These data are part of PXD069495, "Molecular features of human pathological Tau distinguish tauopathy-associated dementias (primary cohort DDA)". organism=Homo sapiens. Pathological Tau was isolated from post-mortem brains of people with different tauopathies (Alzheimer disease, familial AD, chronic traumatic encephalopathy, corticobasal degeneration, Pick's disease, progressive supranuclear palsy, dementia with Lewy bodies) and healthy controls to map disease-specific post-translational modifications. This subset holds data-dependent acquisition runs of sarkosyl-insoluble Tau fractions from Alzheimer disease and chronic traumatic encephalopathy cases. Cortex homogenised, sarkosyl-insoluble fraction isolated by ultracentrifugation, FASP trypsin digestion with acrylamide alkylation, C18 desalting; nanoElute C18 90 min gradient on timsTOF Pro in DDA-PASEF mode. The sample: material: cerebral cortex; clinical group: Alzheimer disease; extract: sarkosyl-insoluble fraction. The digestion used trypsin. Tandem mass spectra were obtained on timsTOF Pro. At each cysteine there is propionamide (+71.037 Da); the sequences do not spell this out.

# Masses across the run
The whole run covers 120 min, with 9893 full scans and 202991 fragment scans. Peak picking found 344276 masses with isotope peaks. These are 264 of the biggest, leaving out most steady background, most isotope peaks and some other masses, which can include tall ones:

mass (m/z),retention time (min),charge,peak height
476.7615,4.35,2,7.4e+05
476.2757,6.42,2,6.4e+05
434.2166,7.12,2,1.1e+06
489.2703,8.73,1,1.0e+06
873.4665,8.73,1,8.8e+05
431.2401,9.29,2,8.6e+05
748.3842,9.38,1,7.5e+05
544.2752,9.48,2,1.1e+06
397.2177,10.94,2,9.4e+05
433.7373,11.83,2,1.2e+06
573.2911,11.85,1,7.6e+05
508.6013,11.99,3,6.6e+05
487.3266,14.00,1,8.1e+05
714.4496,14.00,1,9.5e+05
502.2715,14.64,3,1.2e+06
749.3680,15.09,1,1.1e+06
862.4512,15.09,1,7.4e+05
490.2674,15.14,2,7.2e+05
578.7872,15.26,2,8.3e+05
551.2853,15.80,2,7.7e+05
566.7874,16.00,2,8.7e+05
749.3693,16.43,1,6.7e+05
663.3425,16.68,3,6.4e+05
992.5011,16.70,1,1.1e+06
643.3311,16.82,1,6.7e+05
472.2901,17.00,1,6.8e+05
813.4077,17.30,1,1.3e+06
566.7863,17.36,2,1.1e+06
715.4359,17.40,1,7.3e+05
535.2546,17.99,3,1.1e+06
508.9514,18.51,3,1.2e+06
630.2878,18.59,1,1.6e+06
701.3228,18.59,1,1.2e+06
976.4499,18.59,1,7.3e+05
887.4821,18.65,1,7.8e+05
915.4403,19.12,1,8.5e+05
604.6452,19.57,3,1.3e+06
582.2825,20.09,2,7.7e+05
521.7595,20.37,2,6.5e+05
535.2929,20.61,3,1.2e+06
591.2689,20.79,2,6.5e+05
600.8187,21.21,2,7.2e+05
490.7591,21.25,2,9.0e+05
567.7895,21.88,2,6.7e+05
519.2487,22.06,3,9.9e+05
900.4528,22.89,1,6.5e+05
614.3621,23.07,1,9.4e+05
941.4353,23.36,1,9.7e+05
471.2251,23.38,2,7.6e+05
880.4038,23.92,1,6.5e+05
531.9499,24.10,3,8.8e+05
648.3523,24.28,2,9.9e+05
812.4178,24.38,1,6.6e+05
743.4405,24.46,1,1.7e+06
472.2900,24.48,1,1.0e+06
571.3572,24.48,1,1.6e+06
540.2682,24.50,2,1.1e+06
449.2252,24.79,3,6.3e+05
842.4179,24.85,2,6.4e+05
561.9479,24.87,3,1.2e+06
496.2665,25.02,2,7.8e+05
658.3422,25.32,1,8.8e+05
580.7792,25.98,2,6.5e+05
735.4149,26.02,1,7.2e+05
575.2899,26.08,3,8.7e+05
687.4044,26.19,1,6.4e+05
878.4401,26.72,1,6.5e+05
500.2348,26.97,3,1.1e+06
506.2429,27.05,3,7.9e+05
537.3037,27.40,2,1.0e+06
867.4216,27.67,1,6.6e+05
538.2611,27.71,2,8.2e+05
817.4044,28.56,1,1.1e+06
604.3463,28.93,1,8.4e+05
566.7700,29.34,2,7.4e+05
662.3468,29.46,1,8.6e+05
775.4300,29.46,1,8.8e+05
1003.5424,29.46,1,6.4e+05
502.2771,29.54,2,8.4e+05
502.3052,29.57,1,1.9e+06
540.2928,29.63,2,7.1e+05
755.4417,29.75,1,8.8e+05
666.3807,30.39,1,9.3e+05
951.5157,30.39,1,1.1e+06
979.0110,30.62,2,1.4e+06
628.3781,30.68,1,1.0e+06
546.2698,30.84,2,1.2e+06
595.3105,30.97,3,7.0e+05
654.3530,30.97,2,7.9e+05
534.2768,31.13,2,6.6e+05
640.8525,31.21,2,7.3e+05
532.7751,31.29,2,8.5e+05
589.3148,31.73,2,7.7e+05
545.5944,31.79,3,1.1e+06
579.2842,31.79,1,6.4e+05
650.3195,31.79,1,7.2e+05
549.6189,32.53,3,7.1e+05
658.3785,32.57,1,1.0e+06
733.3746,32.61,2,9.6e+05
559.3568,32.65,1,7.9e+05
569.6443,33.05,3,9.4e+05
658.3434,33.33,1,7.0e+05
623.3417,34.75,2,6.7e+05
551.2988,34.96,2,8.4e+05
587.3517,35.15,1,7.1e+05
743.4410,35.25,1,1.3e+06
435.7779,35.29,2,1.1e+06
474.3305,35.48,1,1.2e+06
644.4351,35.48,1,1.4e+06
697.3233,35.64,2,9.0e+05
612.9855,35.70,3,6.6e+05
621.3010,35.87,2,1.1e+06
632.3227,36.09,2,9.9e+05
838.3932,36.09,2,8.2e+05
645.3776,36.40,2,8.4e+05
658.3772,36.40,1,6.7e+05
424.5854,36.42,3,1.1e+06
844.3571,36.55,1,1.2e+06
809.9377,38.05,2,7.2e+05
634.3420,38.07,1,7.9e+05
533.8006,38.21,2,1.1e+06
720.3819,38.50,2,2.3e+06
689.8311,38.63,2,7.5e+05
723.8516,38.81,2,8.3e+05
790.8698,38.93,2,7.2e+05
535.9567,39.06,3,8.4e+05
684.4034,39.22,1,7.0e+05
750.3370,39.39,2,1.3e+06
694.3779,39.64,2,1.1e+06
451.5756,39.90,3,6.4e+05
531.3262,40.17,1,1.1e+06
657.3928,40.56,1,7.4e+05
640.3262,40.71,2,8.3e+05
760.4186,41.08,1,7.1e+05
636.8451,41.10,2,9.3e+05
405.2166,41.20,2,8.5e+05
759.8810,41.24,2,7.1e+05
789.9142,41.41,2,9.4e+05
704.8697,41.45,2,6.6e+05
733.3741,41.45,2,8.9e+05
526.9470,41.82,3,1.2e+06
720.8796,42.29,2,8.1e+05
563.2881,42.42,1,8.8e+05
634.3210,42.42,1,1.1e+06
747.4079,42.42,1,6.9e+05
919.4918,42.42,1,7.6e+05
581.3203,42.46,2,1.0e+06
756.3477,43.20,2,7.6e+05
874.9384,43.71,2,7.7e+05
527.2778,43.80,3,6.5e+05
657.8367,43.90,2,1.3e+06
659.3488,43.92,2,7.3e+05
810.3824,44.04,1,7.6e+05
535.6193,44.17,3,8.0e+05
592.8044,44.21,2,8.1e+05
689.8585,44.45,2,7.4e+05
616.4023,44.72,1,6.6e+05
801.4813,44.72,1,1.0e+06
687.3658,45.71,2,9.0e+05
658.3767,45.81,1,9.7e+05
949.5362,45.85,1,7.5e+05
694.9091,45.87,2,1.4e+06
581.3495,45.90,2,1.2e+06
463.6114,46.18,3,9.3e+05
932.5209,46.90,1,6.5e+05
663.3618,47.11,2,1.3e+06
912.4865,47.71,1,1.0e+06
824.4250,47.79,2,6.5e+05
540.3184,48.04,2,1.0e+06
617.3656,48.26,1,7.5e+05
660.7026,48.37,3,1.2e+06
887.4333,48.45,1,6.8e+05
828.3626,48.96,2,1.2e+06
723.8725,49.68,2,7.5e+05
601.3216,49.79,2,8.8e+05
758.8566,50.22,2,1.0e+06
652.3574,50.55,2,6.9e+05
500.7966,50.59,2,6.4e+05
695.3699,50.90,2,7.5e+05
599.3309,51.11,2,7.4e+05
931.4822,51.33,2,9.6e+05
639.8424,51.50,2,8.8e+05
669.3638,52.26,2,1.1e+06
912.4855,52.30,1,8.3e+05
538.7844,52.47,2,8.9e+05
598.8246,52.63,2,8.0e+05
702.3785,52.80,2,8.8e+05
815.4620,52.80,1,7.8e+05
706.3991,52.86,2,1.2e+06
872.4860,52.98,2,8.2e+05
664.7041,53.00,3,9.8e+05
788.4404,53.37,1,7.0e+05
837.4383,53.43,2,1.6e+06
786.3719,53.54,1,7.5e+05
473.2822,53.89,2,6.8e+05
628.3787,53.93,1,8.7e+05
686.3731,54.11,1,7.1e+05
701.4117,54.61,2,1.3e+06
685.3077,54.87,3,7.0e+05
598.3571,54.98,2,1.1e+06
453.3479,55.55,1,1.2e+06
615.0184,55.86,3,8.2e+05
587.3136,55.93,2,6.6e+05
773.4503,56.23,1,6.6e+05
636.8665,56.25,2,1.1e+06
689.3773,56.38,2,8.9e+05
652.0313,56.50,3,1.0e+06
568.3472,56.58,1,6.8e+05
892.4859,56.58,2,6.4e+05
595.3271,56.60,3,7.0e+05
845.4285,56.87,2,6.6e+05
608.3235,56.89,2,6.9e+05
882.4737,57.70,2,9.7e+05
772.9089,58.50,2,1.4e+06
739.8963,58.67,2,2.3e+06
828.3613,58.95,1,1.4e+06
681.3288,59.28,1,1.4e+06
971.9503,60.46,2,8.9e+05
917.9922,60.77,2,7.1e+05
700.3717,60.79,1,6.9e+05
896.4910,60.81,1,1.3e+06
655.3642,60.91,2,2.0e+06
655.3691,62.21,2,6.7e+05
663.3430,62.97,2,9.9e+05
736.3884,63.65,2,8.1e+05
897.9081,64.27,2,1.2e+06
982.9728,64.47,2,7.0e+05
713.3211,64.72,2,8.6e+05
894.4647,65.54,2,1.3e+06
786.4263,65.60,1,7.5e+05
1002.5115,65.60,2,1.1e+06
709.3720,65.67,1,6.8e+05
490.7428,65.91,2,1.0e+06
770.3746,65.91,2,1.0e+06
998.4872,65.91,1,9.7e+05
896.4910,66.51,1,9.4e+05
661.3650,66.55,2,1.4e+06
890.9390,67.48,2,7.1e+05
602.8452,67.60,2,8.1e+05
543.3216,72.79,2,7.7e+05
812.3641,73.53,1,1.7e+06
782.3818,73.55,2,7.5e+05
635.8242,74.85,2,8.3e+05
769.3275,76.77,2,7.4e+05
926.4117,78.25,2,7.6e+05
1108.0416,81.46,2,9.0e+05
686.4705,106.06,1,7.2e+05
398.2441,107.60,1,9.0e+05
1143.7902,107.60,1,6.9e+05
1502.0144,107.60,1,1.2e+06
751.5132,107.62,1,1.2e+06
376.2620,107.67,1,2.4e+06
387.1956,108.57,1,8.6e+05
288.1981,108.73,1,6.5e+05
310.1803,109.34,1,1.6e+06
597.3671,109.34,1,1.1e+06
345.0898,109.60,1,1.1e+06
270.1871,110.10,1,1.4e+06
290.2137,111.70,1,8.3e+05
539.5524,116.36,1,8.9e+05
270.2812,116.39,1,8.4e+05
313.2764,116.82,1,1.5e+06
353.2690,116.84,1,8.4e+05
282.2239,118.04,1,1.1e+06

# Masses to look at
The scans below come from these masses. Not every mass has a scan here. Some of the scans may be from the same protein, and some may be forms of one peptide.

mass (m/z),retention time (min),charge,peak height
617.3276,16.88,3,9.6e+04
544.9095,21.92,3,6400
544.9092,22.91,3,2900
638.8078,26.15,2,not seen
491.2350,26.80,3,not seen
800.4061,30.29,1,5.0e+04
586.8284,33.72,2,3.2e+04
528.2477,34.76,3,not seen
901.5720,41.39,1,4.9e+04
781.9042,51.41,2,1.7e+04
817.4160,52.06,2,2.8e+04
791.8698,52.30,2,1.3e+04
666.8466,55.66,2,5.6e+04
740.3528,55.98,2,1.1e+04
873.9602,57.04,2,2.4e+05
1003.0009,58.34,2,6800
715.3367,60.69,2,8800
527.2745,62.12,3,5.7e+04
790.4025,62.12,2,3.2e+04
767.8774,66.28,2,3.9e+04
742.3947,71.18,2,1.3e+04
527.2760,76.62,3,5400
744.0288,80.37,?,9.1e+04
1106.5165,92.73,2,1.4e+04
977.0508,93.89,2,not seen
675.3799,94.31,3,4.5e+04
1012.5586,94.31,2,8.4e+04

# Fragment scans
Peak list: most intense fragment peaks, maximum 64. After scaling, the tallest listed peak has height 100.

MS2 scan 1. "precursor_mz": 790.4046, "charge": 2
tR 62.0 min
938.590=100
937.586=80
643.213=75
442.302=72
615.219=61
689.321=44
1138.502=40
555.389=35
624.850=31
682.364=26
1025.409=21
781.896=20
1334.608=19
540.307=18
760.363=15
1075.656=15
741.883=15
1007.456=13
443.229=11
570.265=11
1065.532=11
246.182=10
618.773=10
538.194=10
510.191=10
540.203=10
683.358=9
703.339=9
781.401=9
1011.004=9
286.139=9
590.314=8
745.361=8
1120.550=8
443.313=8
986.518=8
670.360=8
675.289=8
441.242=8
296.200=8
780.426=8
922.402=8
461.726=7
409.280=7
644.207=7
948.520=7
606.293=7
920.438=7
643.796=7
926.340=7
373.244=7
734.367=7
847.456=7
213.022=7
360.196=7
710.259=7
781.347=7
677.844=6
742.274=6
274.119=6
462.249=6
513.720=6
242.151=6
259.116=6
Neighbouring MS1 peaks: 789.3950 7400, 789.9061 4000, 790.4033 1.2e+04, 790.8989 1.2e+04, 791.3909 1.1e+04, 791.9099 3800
Assignment: TDDCHPWVLPVVK
Match probability: 99%
Source protein: Aspartate aminotransferase, cytoplasmic (GOT1, P17174)
Ions assigned: y2 at 246.182, internal-VLPV at 409.280, y4 at 442.302, y5 at 555.389, a5 at 615.219, y10 2+ at 624.850, b5 at 643.213, y11 2+ at 682.364, parent-H2O 2+ at 781.401, parent-NH3 2+ at 781.896, b7 at 926.340, y8 at 937.586, b8 at 1025.409, b9 at 1138.502, b11 at 1334.608

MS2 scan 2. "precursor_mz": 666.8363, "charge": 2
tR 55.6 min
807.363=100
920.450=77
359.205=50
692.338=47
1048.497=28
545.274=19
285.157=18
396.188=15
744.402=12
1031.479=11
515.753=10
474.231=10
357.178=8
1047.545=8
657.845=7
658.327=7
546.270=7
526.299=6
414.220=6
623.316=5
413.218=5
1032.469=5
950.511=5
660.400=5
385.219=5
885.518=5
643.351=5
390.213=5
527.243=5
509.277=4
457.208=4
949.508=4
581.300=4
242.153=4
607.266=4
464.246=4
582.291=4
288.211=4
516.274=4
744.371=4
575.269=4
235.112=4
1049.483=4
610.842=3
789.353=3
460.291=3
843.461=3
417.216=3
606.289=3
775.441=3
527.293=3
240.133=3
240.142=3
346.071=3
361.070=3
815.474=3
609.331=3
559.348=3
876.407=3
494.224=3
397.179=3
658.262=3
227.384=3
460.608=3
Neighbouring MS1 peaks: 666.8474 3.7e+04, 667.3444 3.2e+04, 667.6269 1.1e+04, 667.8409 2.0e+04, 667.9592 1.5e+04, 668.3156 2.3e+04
Assignment: GNLQIDFADPSR
Match probability: 99%
Source protein: Guanine nucleotide-binding protein G(i) subunit alpha-2 (GNAI2, P04899)
Ions assigned: b3 at 285.157, internal-QID at 357.178, y3 at 359.205, a4 at 385.219, b4-NH3 at 396.188, b4 at 413.218, y4-NH3 at 457.208, y4 at 474.231, b5-NH3 at 509.277, y9-H2O 2+ at 515.753, b5 at 526.299, y5 at 545.274, y10 2+ at 581.300, b6-H2O at 623.316, y6 at 692.338, y7-H2O at 789.353, y7 at 807.363, y8 at 920.450, y9-NH3 at 1031.479

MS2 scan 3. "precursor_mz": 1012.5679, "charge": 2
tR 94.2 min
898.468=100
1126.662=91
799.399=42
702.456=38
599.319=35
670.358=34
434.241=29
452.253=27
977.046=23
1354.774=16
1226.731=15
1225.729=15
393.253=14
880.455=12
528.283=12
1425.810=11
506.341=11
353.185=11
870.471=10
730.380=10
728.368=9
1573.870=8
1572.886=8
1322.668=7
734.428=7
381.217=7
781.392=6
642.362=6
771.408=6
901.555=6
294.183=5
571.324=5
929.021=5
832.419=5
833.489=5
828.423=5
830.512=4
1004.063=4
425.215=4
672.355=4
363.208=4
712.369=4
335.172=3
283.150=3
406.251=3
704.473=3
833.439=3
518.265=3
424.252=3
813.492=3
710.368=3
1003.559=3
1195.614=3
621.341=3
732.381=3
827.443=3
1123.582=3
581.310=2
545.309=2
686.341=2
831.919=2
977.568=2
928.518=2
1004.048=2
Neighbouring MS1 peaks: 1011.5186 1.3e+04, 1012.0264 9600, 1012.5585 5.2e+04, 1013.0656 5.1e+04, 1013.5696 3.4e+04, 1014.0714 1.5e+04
Assignment: APPSVFAEVPQAQPVLVFK
Match probability: 99%
Source protein: Aspartate aminotransferase, cytoplasmic (GOT1, P17174)
Ions assigned: y2 at 294.183, b4-H2O at 335.172, b4 at 353.185, internal-PPSV at 381.217, y3 at 393.253, internal-PQAQ at 425.215, b5-H2O at 434.241, b5 at 452.253, y4 at 506.341, internal-PPSVF at 528.283, a6 at 571.324, b6-H2O at 581.310, b6 at 599.319, a7 at 642.362, b7 at 670.358, y6 at 702.456, a8 at 771.408, b8-H2O at 781.392, b8 at 799.399, y7-NH3 at 813.492, y7 at 830.512, a9 at 870.471, b9-H2O at 880.455, b9 at 898.468, y8 at 901.555, y17 2+ at 928.518, y17 2+ M+1 at 929.021, y18 2+ at 977.046, parent-H2O 2+ at 1003.559, parent-NH3 2+ at 1004.048, parent-H2O 2+ M+1 at 1004.063, b11 at 1123.582, y10 at 1126.662, y11 at 1225.729, y11 M+1 at 1226.731, b13 at 1322.668, y12 at 1354.774, y13 at 1425.810, y14 at 1572.886

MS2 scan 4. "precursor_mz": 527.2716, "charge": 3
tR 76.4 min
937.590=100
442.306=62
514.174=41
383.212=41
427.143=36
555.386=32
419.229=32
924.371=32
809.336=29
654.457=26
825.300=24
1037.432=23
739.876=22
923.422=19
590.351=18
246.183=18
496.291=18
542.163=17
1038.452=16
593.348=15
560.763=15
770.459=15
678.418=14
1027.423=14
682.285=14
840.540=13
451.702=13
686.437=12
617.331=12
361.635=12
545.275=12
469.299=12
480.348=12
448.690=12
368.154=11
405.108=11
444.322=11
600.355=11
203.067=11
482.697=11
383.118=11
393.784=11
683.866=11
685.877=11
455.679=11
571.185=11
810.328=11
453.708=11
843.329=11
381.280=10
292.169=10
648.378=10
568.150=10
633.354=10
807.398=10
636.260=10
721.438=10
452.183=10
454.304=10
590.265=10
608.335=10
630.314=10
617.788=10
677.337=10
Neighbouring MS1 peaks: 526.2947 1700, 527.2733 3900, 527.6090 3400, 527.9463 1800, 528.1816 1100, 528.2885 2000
Same neutral mass as scan 1, at another charge, but 14 min later. Recurring here: that scan's y2, y4, y5 and y8.
Assignment: TDDCHPWVLPVVK
Match probability: 99%
Source protein: Aspartate aminotransferase, cytoplasmic (GOT1, P17174)
Ions assigned: y2 at 246.183, b6-H2O 2+ at 361.635, internal-PWV at 383.212, internal-DDC at 405.108, internal-DCH at 427.143, y4 at 442.306, y8 2+ at 469.299, internal-PWVL at 496.291, y5 at 555.386, internal-PWVLP at 593.348, y6 at 654.457, y12 2+ at 739.876, y7 at 840.540, y8 at 937.590

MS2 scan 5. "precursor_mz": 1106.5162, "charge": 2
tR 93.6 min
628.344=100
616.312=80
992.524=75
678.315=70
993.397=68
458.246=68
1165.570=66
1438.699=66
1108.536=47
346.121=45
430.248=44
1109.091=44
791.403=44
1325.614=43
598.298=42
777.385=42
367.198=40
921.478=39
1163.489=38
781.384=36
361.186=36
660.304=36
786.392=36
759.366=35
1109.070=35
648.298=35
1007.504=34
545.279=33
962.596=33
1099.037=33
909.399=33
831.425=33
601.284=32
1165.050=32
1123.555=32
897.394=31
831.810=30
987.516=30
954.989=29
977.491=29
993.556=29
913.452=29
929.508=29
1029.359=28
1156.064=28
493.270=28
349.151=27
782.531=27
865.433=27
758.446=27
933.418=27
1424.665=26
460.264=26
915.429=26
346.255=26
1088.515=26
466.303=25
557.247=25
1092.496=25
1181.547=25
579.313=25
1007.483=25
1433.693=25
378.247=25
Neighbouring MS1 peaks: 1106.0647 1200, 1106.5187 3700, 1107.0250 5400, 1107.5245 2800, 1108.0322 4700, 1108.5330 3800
Assignment: CVALSAYDLVLAEDEEMNR
Match probability: 50%
Lower-ranked matches: ICALDDNVCMAFAGLTADAR, probability 20%
Source protein: Guanine nucleotide-binding protein G(i) subunit alpha-2 (GNAI2, P04899), if the peptide is right
Ions assigned (best match): a4 at 430.248, b4 at 458.246, b5 at 545.279, b6-H2O at 598.298, b6 at 616.312, y8 at 993.397, b9 at 1007.483

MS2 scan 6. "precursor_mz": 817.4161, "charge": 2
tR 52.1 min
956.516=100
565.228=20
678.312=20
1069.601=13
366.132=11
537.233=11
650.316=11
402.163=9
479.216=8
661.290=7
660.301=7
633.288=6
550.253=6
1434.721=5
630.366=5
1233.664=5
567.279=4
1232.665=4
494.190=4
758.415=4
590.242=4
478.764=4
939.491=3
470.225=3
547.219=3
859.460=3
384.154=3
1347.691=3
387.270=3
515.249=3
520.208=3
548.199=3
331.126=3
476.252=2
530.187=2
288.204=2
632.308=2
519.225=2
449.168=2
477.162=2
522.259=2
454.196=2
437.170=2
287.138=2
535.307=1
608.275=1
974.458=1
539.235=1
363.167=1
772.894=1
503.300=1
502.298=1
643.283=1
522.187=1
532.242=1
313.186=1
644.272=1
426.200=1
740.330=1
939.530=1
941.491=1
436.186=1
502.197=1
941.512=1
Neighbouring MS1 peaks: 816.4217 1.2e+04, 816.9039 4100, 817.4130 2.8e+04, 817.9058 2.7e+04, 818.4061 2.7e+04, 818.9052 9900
Assignment: AQSDYIPTQQDVLR
Match probability: 99%
Source protein: Guanine nucleotide-binding protein G(i) subunit alpha-2 (GNAI2, P04899)
Ions assigned: b3 at 287.138, y2 at 288.204, internal-QSD at 331.126, internal-SDY at 366.132, b4-H2O at 384.154, y3 at 387.270, b4 at 402.163, y8 2+ at 478.764, internal-SDYI at 479.216, internal-QSDY at 494.190, y4 at 502.298, y9 2+ at 535.307, a5 at 537.233, b5-H2O at 547.219, b5-NH3 at 548.199, b5 at 565.228, y5 at 630.366, a6 at 650.316, b6-H2O at 660.301, b6-NH3 at 661.290, b6 at 678.312, y6 at 758.415, y13-H2O 2+ at 772.894, y7 at 859.460, y8-NH3 at 939.491, y8 at 956.516, y9 at 1069.601, y10 at 1232.665, y10 M+1 at 1233.664, y11 at 1347.691, y12 at 1434.721

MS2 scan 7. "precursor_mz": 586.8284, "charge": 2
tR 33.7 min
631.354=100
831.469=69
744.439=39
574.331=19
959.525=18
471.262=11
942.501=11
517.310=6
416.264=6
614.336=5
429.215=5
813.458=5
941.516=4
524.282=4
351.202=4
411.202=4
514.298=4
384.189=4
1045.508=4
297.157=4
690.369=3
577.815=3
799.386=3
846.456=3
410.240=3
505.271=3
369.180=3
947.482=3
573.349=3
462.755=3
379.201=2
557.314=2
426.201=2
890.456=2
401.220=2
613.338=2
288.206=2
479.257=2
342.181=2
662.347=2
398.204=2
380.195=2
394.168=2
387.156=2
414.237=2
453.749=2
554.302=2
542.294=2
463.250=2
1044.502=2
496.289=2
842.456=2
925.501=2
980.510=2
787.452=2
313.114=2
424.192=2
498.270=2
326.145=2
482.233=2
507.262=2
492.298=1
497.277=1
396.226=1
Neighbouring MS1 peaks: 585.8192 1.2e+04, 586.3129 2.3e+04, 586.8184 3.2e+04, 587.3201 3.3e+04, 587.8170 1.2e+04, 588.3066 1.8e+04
Assignment: GGVQSLGGTGALR
Match probability: 99%
Source protein: Aspartate aminotransferase, cytoplasmic (GOT1, P17174)
Ions assigned: y2 at 288.206, b4 at 342.181, b5-H2O at 411.202, y4 at 416.264, b5 at 429.215, y10-H2O 2+ at 471.262, a6 at 514.298, y5 at 517.310, b6-H2O at 524.282, b6 at 542.294, y6 at 574.331, parent-H2O 2+ at 577.815, y7-H2O at 613.338, y7 at 631.354, y8 at 744.439, y9-H2O at 813.458, y9 at 831.469, y10-H2O at 941.516, y10-NH3 at 942.501, y10 at 959.525, b12-H2O at 980.510

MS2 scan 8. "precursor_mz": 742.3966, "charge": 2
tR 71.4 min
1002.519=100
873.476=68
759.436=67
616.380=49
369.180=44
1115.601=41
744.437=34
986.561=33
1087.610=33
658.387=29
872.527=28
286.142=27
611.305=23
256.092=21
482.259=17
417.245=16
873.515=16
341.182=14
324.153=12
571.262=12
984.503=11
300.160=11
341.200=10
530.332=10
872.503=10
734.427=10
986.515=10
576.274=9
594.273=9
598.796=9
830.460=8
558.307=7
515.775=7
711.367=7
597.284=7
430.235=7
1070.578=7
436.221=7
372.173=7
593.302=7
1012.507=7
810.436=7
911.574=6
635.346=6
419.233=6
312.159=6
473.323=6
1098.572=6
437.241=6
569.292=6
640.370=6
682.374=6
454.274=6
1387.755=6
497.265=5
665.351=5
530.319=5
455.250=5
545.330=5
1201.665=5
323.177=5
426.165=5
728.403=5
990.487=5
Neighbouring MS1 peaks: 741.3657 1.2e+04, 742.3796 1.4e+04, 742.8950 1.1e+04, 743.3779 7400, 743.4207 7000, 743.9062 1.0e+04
Assignment: DPGVLDGATELLGLGG
Match probability: 80%
Source protein: Zinc finger MYM-type protein 3 (ZMYM3, Q14202), if the peptide is right
Ions assigned: internal-LDG at 286.142, a4 at 341.182, b4 at 369.180, b5 at 482.259, b6 at 597.284, y7-H2O at 640.370, y7 at 658.387, y8 at 759.436, y9 at 830.460, y11-H2O at 984.503, y11 at 1002.519, y12 at 1115.601

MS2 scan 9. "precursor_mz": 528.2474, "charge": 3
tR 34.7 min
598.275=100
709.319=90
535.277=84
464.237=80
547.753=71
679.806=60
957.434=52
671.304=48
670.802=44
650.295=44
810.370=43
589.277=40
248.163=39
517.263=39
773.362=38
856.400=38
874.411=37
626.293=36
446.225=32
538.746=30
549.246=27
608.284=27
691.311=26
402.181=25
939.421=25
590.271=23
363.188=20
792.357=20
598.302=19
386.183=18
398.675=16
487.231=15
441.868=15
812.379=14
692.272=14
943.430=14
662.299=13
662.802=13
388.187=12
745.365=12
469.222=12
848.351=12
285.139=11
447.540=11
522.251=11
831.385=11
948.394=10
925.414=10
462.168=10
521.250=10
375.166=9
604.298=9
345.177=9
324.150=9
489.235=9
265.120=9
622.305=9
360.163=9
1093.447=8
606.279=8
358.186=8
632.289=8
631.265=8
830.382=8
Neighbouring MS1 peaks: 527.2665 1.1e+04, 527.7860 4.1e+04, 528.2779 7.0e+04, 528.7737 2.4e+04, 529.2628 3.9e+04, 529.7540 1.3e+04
Assignment: unidentified

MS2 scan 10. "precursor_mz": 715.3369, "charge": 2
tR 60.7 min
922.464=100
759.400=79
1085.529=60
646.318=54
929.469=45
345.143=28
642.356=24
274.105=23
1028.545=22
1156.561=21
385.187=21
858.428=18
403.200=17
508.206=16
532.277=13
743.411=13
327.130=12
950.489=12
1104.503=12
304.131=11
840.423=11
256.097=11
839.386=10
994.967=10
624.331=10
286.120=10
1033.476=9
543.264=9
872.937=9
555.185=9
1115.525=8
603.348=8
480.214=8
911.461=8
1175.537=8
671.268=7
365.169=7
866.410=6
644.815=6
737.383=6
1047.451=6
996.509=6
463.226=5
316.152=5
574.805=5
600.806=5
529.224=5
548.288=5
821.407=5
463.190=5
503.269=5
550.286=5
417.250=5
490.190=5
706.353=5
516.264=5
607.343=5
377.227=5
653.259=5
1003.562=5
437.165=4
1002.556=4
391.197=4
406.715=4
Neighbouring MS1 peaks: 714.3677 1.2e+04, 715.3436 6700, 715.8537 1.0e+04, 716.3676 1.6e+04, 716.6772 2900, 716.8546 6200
Assignment: DSAAYYLNDLER
Match probability: 99%
Source protein: Guanine nucleotide-binding protein G(i) subunit alpha-2 (GNAI2, P04899)
Ions assigned: b3-H2O at 256.097, b3 at 274.105, b4-H2O at 327.130, b4 at 345.143, internal-YLN at 391.197, y3 at 417.250, a5 at 480.214, b5-H2O at 490.190, b5 at 508.206, y4 at 532.277, y8 2+ at 543.264, y5 at 646.318, b6-H2O at 653.259, b6 at 671.268, y6 at 759.400, y7 at 922.464, y8 at 1085.529, y9 at 1156.561

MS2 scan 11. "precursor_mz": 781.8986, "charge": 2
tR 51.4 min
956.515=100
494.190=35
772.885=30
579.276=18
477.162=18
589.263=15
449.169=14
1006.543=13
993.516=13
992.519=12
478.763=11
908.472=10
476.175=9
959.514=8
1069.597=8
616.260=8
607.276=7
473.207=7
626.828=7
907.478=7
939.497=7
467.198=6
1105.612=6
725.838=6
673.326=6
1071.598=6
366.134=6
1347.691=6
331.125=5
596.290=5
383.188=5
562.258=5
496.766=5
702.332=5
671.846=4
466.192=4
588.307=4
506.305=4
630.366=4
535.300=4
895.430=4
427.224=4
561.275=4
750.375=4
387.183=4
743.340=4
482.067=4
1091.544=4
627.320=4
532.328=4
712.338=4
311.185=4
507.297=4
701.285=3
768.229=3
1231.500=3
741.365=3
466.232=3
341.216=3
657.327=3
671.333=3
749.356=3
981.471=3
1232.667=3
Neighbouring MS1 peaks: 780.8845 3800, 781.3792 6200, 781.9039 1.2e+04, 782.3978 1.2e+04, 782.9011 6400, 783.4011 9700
Compared with scan 6, this peptide measures about 71.04 Da lighter. Recurring here: scan 6's y5, y8, y8 2+, y9, y9 2+, y10 and y11. Moved by the same mass: scan 6's b4 to 331.125 (b3 here), b5 to 494.190 (b4 here), b6 to 607.276 (b5 here).
Assignment: QSDYIPTQQDVLR
Match probability: 85%
Source protein: Guanine nucleotide-binding protein G(i) subunit alpha-2 (GNAI2, P04899)
Ions assigned: b3 at 331.125, a4 at 466.192, b4-H2O at 476.175, b4-NH3 at 477.162, y8 2+ at 478.763, b4 at 494.190, y9 2+ at 535.300, a5 at 579.276, b5-H2O at 589.263, b5 at 607.276, y5 at 630.366, parent-H2O 2+ at 772.885, y8-NH3 at 939.497, y8 at 956.515, y9 at 1069.597, y10 at 1232.667, y11 at 1347.691

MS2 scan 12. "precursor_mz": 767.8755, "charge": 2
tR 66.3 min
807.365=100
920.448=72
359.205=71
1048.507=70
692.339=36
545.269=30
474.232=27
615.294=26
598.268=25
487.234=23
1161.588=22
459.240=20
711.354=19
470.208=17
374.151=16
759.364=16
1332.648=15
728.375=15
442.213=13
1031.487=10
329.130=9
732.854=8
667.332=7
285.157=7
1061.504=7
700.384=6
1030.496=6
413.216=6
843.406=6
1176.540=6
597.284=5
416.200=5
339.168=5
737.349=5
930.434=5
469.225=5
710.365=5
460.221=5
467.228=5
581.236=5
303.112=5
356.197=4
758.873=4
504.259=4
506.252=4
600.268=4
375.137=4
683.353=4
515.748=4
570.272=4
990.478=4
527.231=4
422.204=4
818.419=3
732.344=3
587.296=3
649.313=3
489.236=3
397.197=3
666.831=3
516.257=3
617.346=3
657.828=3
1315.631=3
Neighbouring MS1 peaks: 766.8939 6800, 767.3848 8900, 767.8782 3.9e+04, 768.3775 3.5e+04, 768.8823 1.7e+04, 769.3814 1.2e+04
Against scan 2, this peptide measures about 202.08 Da heavier. Shared peaks include scan 2's y3, y4, y5, y6, y7 and y8. Shifted by that mass: scan 2's b3 to 487.234 (b5 here), b4 to 615.294 (b6 here), b5 to 728.375 (b7 here).
Assignment: AMGNLQIDFADPSR
Match probability: 99%
Source protein: Guanine nucleotide-binding protein G(i) subunit alpha-2 (GNAI2, P04899)
Ions assigned: internal-GNL at 285.157, internal-MGN at 303.112, internal-NLQ at 356.197, y3 at 359.205, b4 at 374.151, internal-GNLQ at 413.216, internal-MGNL at 416.200, a5 at 459.240, b5-H2O at 469.225, b5-NH3 at 470.208, y4 at 474.232, b5 at 487.234, y9-H2O 2+ at 515.748, y5 at 545.269, a6 at 587.296, b6-H2O at 597.284, b6-NH3 at 598.268, b6 at 615.294, y12-H2O 2+ at 657.828, y12 2+ at 666.831, y6 at 692.339, a7 at 700.384, b7-H2O at 710.365, b7-NH3 at 711.354, b7 at 728.375, y13 2+ at 732.344, parent-H2O 2+ at 758.873, parent-NH3 2+ at 759.364, y7 at 807.365, b8 at 843.406, y8 at 920.448, b9 at 990.478, y9-H2O at 1030.496, y9-NH3 at 1031.487, y9 at 1048.507, b10 at 1061.504, y10 at 1161.588, b11 at 1176.540, y12-NH3 at 1315.631, y12 at 1332.648

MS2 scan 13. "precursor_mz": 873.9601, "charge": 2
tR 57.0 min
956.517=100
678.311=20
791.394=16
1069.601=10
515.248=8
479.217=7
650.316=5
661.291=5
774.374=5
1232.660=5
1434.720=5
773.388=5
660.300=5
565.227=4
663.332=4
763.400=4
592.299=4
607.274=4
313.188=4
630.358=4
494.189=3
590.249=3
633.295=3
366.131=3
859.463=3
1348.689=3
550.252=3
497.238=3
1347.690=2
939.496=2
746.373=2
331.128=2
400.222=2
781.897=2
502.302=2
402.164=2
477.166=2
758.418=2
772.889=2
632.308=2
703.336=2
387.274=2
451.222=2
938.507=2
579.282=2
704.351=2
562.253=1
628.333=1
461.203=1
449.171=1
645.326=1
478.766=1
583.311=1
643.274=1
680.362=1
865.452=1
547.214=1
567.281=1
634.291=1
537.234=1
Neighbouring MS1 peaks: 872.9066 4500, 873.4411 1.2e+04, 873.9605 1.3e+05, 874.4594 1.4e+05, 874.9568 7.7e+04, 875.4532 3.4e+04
Against scan 6, the neutral mass is about 113.09 Da heavier. The peaks in common include that scan's y6, y7, y8, y8 2+, y9, y10, y11 and y12. Shifted by that mass: that scan's b3 to 400.222 (b4 here), b4 to 515.248 (b5 here), b5 to 678.311 (b6 here), b6 to 791.394 (b7 here).
Assignment: IAQSDYIPTQQDVLR
Match probability: 99%
Source protein: Guanine nucleotide-binding protein G(i) subunit alpha-2 (GNAI2, P04899)
Ions assigned: b3 at 313.188, internal-QSD at 331.128, internal-SDY at 366.131, y3 at 387.274, b4 at 400.222, internal-AQSD at 402.164, y8 2+ at 478.766, internal-SDYI at 479.217, internal-QSDY at 494.189, b5-H2O at 497.238, y4 at 502.302, b5 at 515.248, y5 at 630.358, a6 at 650.316, b6-H2O at 660.300, b6-NH3 at 661.291, b6 at 678.311, y6 at 758.418, a7 at 763.400, y13-H2O 2+ at 772.889, b7-H2O at 773.388, b7-NH3 at 774.374, y13 2+ at 781.897, b7 at 791.394, y7 at 859.463, parent-NH3 2+ at 865.452, y8-H2O at 938.507, y8-NH3 at 939.496, y8 at 956.517, y9 at 1069.601, y10 at 1232.660, y11 at 1347.690, y11 M+1 at 1348.689, y12 at 1434.720

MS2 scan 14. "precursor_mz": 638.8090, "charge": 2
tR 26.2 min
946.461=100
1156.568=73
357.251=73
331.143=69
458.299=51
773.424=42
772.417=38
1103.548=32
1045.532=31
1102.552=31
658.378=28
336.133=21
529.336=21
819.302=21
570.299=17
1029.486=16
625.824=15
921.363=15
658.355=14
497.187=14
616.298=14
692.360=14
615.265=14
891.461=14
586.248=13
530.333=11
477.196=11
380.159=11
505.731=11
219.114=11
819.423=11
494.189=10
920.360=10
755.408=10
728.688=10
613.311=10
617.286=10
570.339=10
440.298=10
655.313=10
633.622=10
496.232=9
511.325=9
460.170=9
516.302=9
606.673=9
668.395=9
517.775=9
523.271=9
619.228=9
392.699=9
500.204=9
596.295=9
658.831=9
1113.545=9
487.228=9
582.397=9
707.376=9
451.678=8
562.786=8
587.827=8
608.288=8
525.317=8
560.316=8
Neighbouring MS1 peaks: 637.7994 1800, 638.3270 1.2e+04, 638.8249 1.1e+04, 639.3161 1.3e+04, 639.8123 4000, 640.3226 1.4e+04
Assignment: CGVCNEATPIK
Match probability: 99%
Source protein: Type 1 phosphatidylinositol 4,5-bisphosphate 4-phosphatase (PIP4P1, Q86T03)
Ions assigned: b3 at 331.143, y3 at 357.251, y4 at 458.299, y5-H2O at 511.325, y9 2+ at 523.271, y5 at 529.336, b5 at 619.228, y6 at 658.378, y7-NH3 at 755.408, y7 at 772.417, b7 at 819.302, b8 at 920.360, y8 at 946.461, y9 at 1045.532, y10 at 1102.552, y10 M+1 at 1103.548

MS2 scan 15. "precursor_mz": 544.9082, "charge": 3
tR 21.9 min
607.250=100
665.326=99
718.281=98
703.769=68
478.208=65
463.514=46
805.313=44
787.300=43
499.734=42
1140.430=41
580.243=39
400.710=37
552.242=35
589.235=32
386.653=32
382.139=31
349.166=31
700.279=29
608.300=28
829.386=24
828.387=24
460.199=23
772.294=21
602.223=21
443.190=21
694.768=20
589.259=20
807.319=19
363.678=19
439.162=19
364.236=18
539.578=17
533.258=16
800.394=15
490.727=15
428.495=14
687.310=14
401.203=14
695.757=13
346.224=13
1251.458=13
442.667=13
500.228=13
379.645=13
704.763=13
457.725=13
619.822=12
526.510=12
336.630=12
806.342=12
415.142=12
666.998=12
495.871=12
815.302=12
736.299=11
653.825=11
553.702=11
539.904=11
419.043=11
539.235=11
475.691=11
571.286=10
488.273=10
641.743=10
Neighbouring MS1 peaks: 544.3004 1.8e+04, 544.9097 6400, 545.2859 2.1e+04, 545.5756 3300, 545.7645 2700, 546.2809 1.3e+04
Assignment: IIHEDGYSE(-h2o)EECR
Match probability: 60%
Lower-ranked matches: IIHEDGYS(-h2o)EEECR, probability 25%
Source protein: Guanine nucleotide-binding protein G(i) subunit alpha-2 (GNAI2, P04899)
Ions assigned (best match): b3-H2O at 346.224, y2 at 349.166, b3 at 364.236, y3-H2O at 460.199, y7-H2O 2+ at 475.691, y3 at 478.208, parent-NH3 3+ at 539.235, y4-H2O at 589.235, y4 at 607.250, b5 at 608.300, b6 at 665.326, y11-H2O 2+ at 694.768, y5-H2O at 700.279, y11 2+ at 703.769, y5 at 718.281, y6-H2O at 787.300, a7 at 800.394, y6 at 805.313, b7 at 828.387, b7 M+1 at 829.386, y9 at 1140.430, y10-H2O at 1251.458

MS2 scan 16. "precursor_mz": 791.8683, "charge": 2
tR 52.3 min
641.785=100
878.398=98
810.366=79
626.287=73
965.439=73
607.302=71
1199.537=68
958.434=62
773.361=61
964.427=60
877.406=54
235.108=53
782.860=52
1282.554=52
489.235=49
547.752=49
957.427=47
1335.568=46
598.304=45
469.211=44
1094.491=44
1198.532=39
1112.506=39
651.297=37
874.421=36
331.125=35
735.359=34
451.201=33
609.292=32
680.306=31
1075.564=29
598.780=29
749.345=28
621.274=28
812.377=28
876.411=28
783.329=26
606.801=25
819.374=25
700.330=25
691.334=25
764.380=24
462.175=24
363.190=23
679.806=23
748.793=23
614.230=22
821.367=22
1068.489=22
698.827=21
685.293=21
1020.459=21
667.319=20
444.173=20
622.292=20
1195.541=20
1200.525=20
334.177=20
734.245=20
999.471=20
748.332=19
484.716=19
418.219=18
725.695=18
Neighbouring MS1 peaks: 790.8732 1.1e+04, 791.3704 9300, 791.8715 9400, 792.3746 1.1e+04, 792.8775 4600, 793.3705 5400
Assignment: (pyro)-EIYTHFTCATDTK
Match probability: 70%
Source protein: Guanine nucleotide-binding protein G(i) subunit alpha-2 (GNAI2, P04899) (or a close relative), if the peptide is right
Ions assigned: y3 at 363.190, b4 at 489.235, y9 2+ at 547.752, b5 at 626.287, y11 2+ at 679.806, y11 2+ M+1 at 680.306, b6 at 773.361, parent-H2O 2+ at 782.860, y7 at 810.366, b7 at 874.421, y8 at 957.427, y9 at 1094.491, y10 at 1195.541, b11 at 1335.568

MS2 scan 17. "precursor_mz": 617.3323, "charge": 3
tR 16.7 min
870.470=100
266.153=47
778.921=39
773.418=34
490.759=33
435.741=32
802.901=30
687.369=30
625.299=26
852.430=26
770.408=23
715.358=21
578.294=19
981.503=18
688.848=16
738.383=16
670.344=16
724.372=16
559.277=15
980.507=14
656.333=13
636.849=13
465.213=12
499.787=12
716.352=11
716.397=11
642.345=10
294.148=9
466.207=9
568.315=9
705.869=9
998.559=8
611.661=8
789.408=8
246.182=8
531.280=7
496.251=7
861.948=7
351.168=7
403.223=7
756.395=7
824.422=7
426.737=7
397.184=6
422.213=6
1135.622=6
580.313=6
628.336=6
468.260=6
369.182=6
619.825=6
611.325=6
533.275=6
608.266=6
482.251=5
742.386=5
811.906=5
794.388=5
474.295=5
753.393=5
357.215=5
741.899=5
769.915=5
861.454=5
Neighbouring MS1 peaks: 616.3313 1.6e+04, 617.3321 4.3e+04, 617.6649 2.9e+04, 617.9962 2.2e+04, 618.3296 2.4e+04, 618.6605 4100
Assignment: TRSAPTAPTPPPPPPPATP
Match probability: 50%
Source protein: Zinc finger MYM-type protein 3 (ZMYM3, Q14202), if the peptide is right
Ions assigned: y5 at 482.251, b10 2+ at 490.759, b5-NH3 at 496.251, parent-H2O 3+ at 611.325, parent-NH3 3+ at 611.661, y8 at 773.418, y9 at 870.470, b10 at 980.507

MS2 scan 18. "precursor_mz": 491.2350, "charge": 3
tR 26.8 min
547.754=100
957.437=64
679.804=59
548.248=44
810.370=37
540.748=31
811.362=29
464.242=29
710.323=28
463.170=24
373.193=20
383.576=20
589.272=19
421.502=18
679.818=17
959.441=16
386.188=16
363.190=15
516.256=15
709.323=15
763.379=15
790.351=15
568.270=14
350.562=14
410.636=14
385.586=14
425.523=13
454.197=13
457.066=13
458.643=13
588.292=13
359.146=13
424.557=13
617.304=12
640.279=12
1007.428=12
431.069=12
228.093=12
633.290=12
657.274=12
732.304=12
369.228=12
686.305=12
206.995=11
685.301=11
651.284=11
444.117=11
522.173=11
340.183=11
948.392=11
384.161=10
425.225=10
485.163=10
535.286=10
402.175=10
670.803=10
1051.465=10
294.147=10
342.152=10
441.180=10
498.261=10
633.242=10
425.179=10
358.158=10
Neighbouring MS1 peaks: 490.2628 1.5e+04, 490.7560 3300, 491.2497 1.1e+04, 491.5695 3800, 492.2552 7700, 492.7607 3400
Assignment: IYTHFTCATDTK
Match probability: 99%
Source protein: Guanine nucleotide-binding protein G(i) subunit alpha-2 (GNAI2, P04899) (or a close relative)
Ions assigned: y3 at 363.190, b6-H2O 2+ at 373.193, y4 at 464.242, y9 2+ at 547.754, y10-H2O 2+ at 589.272, y11-H2O 2+ at 670.803, y11 2+ at 679.804, y6 at 709.323, b6 at 763.379, y7 at 810.370, y8 at 957.437

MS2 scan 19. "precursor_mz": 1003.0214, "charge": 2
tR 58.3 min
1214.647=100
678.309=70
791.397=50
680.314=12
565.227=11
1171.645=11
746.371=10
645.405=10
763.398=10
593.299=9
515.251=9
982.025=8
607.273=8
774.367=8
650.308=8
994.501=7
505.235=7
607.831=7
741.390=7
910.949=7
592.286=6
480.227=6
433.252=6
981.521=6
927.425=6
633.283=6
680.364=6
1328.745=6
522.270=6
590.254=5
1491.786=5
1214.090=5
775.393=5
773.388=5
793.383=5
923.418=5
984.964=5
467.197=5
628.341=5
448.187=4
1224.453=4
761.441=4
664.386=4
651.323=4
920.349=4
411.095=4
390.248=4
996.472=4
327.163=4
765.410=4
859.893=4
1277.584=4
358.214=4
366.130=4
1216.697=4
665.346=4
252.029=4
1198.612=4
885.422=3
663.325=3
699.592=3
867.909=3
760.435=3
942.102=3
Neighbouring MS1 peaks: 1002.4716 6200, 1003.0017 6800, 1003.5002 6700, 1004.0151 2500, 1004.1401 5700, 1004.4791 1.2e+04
Assignment: IAQSDYIPTQQDVLR(cit)TR
Match probability: 30%
Lower-ranked matches: IAQSDYIPTQQDVLRTR(cit), probability 5%
Source protein: Guanine nucleotide-binding protein G(i) subunit alpha-2 (GNAI2, P04899), if the peptide is right
Ions assigned (best match): internal-SDY at 366.130, y3 at 433.252, b5 at 515.251, y10 2+ at 607.831, y5 at 645.405, b6 at 678.309, y6 at 760.435, a7 at 763.398, b7-H2O at 773.388, b7-NH3 at 774.367, b7 at 791.397, y15 2+ at 910.949, parent-NH3 2+ at 994.501, y10 at 1214.647

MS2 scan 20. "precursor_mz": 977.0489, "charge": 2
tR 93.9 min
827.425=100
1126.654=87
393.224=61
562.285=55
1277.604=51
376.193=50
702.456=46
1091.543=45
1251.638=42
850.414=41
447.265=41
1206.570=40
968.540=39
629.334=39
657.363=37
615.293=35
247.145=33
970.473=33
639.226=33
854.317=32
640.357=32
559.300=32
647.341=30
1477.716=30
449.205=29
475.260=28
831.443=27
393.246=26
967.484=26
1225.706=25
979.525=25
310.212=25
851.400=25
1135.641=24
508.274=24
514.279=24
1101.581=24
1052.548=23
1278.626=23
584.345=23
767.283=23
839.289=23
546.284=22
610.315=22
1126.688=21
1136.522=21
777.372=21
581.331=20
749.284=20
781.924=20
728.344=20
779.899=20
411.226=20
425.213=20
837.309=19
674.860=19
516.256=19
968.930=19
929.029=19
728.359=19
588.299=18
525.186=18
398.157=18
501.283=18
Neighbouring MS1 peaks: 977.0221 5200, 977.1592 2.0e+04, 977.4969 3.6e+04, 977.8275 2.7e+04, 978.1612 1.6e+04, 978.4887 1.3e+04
Assignment: PPSVFAEVPQAQPVLVFK
Match probability: 35%
Source protein: Aspartate aminotransferase, cytoplasmic (GOT1, P17174), if the peptide is right
Ions assigned: internal-PVL at 310.212, y3 at 393.246, internal-PQAQ at 425.213, y6 at 702.456, b7 at 728.359, b8 at 827.425, parent-NH3 2+ at 968.540, b10 at 1052.548, y10 at 1126.654, y11 at 1225.706, b12 at 1251.638

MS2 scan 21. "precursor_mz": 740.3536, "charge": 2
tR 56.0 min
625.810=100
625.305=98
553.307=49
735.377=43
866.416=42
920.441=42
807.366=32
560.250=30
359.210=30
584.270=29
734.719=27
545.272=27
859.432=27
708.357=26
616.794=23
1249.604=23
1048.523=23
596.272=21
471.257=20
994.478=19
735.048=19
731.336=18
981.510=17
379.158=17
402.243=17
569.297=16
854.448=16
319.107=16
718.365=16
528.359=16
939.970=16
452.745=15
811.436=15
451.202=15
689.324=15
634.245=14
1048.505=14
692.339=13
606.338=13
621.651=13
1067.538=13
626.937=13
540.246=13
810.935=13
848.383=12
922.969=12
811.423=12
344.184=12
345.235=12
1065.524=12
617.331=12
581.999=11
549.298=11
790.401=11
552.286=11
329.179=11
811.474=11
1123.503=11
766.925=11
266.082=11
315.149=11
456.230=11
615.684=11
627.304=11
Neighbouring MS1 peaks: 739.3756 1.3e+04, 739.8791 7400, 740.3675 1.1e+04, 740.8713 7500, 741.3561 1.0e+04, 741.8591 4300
Against scan 12, this peptide measures about 55.04 Da lighter. Recurring here: scan 12's y3, y5, y6, y7, y8 and y9. Shifted by that mass: scan 12's b4 to 319.107 (b3 here), b6 to 560.250 (b5 here).
Assignment: M(ox)GNLQIDFADPSR
Match probability: 99%
Source protein: Guanine nucleotide-binding protein G(i) subunit alpha-2 (GNAI2, P04899)
Ions assigned: b3 at 319.107, y3 at 359.210, y5 at 545.272, b5 at 560.250, y6 at 692.339, parent-H2O 2+ at 731.336, y7 at 807.366, y8 at 920.441, y9 at 1048.505

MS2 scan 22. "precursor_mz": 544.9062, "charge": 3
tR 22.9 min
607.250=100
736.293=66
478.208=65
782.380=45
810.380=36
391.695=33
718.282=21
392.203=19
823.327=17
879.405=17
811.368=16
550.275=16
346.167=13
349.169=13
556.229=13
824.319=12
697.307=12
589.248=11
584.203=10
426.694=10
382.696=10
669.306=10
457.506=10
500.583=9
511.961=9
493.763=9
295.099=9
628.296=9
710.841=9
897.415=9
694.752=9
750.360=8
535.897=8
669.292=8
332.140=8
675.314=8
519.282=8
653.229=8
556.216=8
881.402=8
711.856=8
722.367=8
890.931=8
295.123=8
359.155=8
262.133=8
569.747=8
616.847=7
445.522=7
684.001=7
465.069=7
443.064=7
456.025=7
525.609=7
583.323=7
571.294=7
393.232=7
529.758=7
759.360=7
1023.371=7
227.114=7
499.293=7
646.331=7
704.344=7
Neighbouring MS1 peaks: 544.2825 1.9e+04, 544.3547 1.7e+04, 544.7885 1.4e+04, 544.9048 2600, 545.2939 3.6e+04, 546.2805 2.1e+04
Assignment: IIHED(-h2o)GYSEEECR
Match probability: 20%
Lower-ranked matches: IIHE(-h2o)DGYSEEECR, probability 15%
Source protein: Guanine nucleotide-binding protein G(i) subunit alpha-2 (GNAI2, P04899), if the peptide is right
Ions assigned (best match): y4-H2O 2+ at 295.123, y2-NH3 at 332.140, y2 at 349.169, y3 at 478.208, y4-H2O at 589.248, y4 at 607.250, y11-H2O 2+ at 694.752, y5-H2O at 718.282, y5 at 736.293, a7 at 782.380, b7 at 810.380, y6 at 823.327, b8-H2O at 879.405, b8 at 897.415

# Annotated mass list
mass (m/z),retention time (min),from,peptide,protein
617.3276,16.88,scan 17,TRSAPTAPTPPPPPPPATP (uncertain),"ZMYM3, if the peptide is right"
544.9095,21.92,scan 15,IIHEDGYSE(-h2o)EECR (site uncertain),GNAI2
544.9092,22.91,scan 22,IIHED(-h2o)GYSEEECR (only a guess),"GNAI2, if the peptide is right"
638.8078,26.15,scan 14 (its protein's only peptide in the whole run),CGVCNEATPIK,PIP4P1 (rests on one peptide)
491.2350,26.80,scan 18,IYTHFTCATDTK,GNAI2 (or a close relative)
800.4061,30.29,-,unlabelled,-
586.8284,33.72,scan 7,GGVQSLGGTGALR,GOT1
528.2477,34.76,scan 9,unlabelled,-
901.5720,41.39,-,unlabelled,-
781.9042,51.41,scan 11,QSDYIPTQQDVLR,GNAI2
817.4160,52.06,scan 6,AQSDYIPTQQDVLR,GNAI2
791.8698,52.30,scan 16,(pyro)-EIYTHFTCATDTK (uncertain),"GNAI2 (or a close relative), if the peptide is right"
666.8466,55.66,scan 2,GNLQIDFADPSR,GNAI2
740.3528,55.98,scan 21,M(ox)GNLQIDFADPSR,GNAI2
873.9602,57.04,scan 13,IAQSDYIPTQQDVLR,GNAI2
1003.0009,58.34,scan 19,IAQSDYIPTQQDVLR(cit)TR (only a guess),"GNAI2, if the peptide is right"
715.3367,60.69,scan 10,DSAAYYLNDLER,GNAI2
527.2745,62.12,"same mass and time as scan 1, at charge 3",TDDCHPWVLPVVK,GOT1
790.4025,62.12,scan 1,TDDCHPWVLPVVK,GOT1
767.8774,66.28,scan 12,AMGNLQIDFADPSR,GNAI2
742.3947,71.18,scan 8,DPGVLDGATELLGLGG (uncertain),"ZMYM3, if the peptide is right"
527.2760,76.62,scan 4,TDDCHPWVLPVVK,GOT1
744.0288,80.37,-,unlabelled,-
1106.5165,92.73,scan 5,CVALSAYDLVLAEDEEMNR (uncertain),"GNAI2, if the peptide is right"
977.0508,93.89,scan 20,PPSVFAEVPQAQPVLVFK (only a guess),"GOT1, if the peptide is right"
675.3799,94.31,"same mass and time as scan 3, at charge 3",APPSVFAEVPQAQPVLVFK,GOT1
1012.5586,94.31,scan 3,APPSVFAEVPQAQPVLVFK,GOT1

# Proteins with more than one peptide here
- Scans 1, 3, 4 and 7: 3 peptides of Aspartate aminotransferase, cytoplasmic (GOT1, P17174). These scans cover residues 2-20, 43-55 and 102-114 of its 413 residues. Scan 20 may belong here too.
- Scans 2, 6, 10, 11, 12, 13, 15, 18 and 21: 9 peptides of Guanine nucleotide-binding protein G(i) subunit alpha-2 (GNAI2, P04899). These scans cover residues 55-67, 87-100, 151-177 and 320-331 of its 355 residues. 1 of the peptides could also come from a close relative. Scans 5, 16, 19 and 22 may belong here too.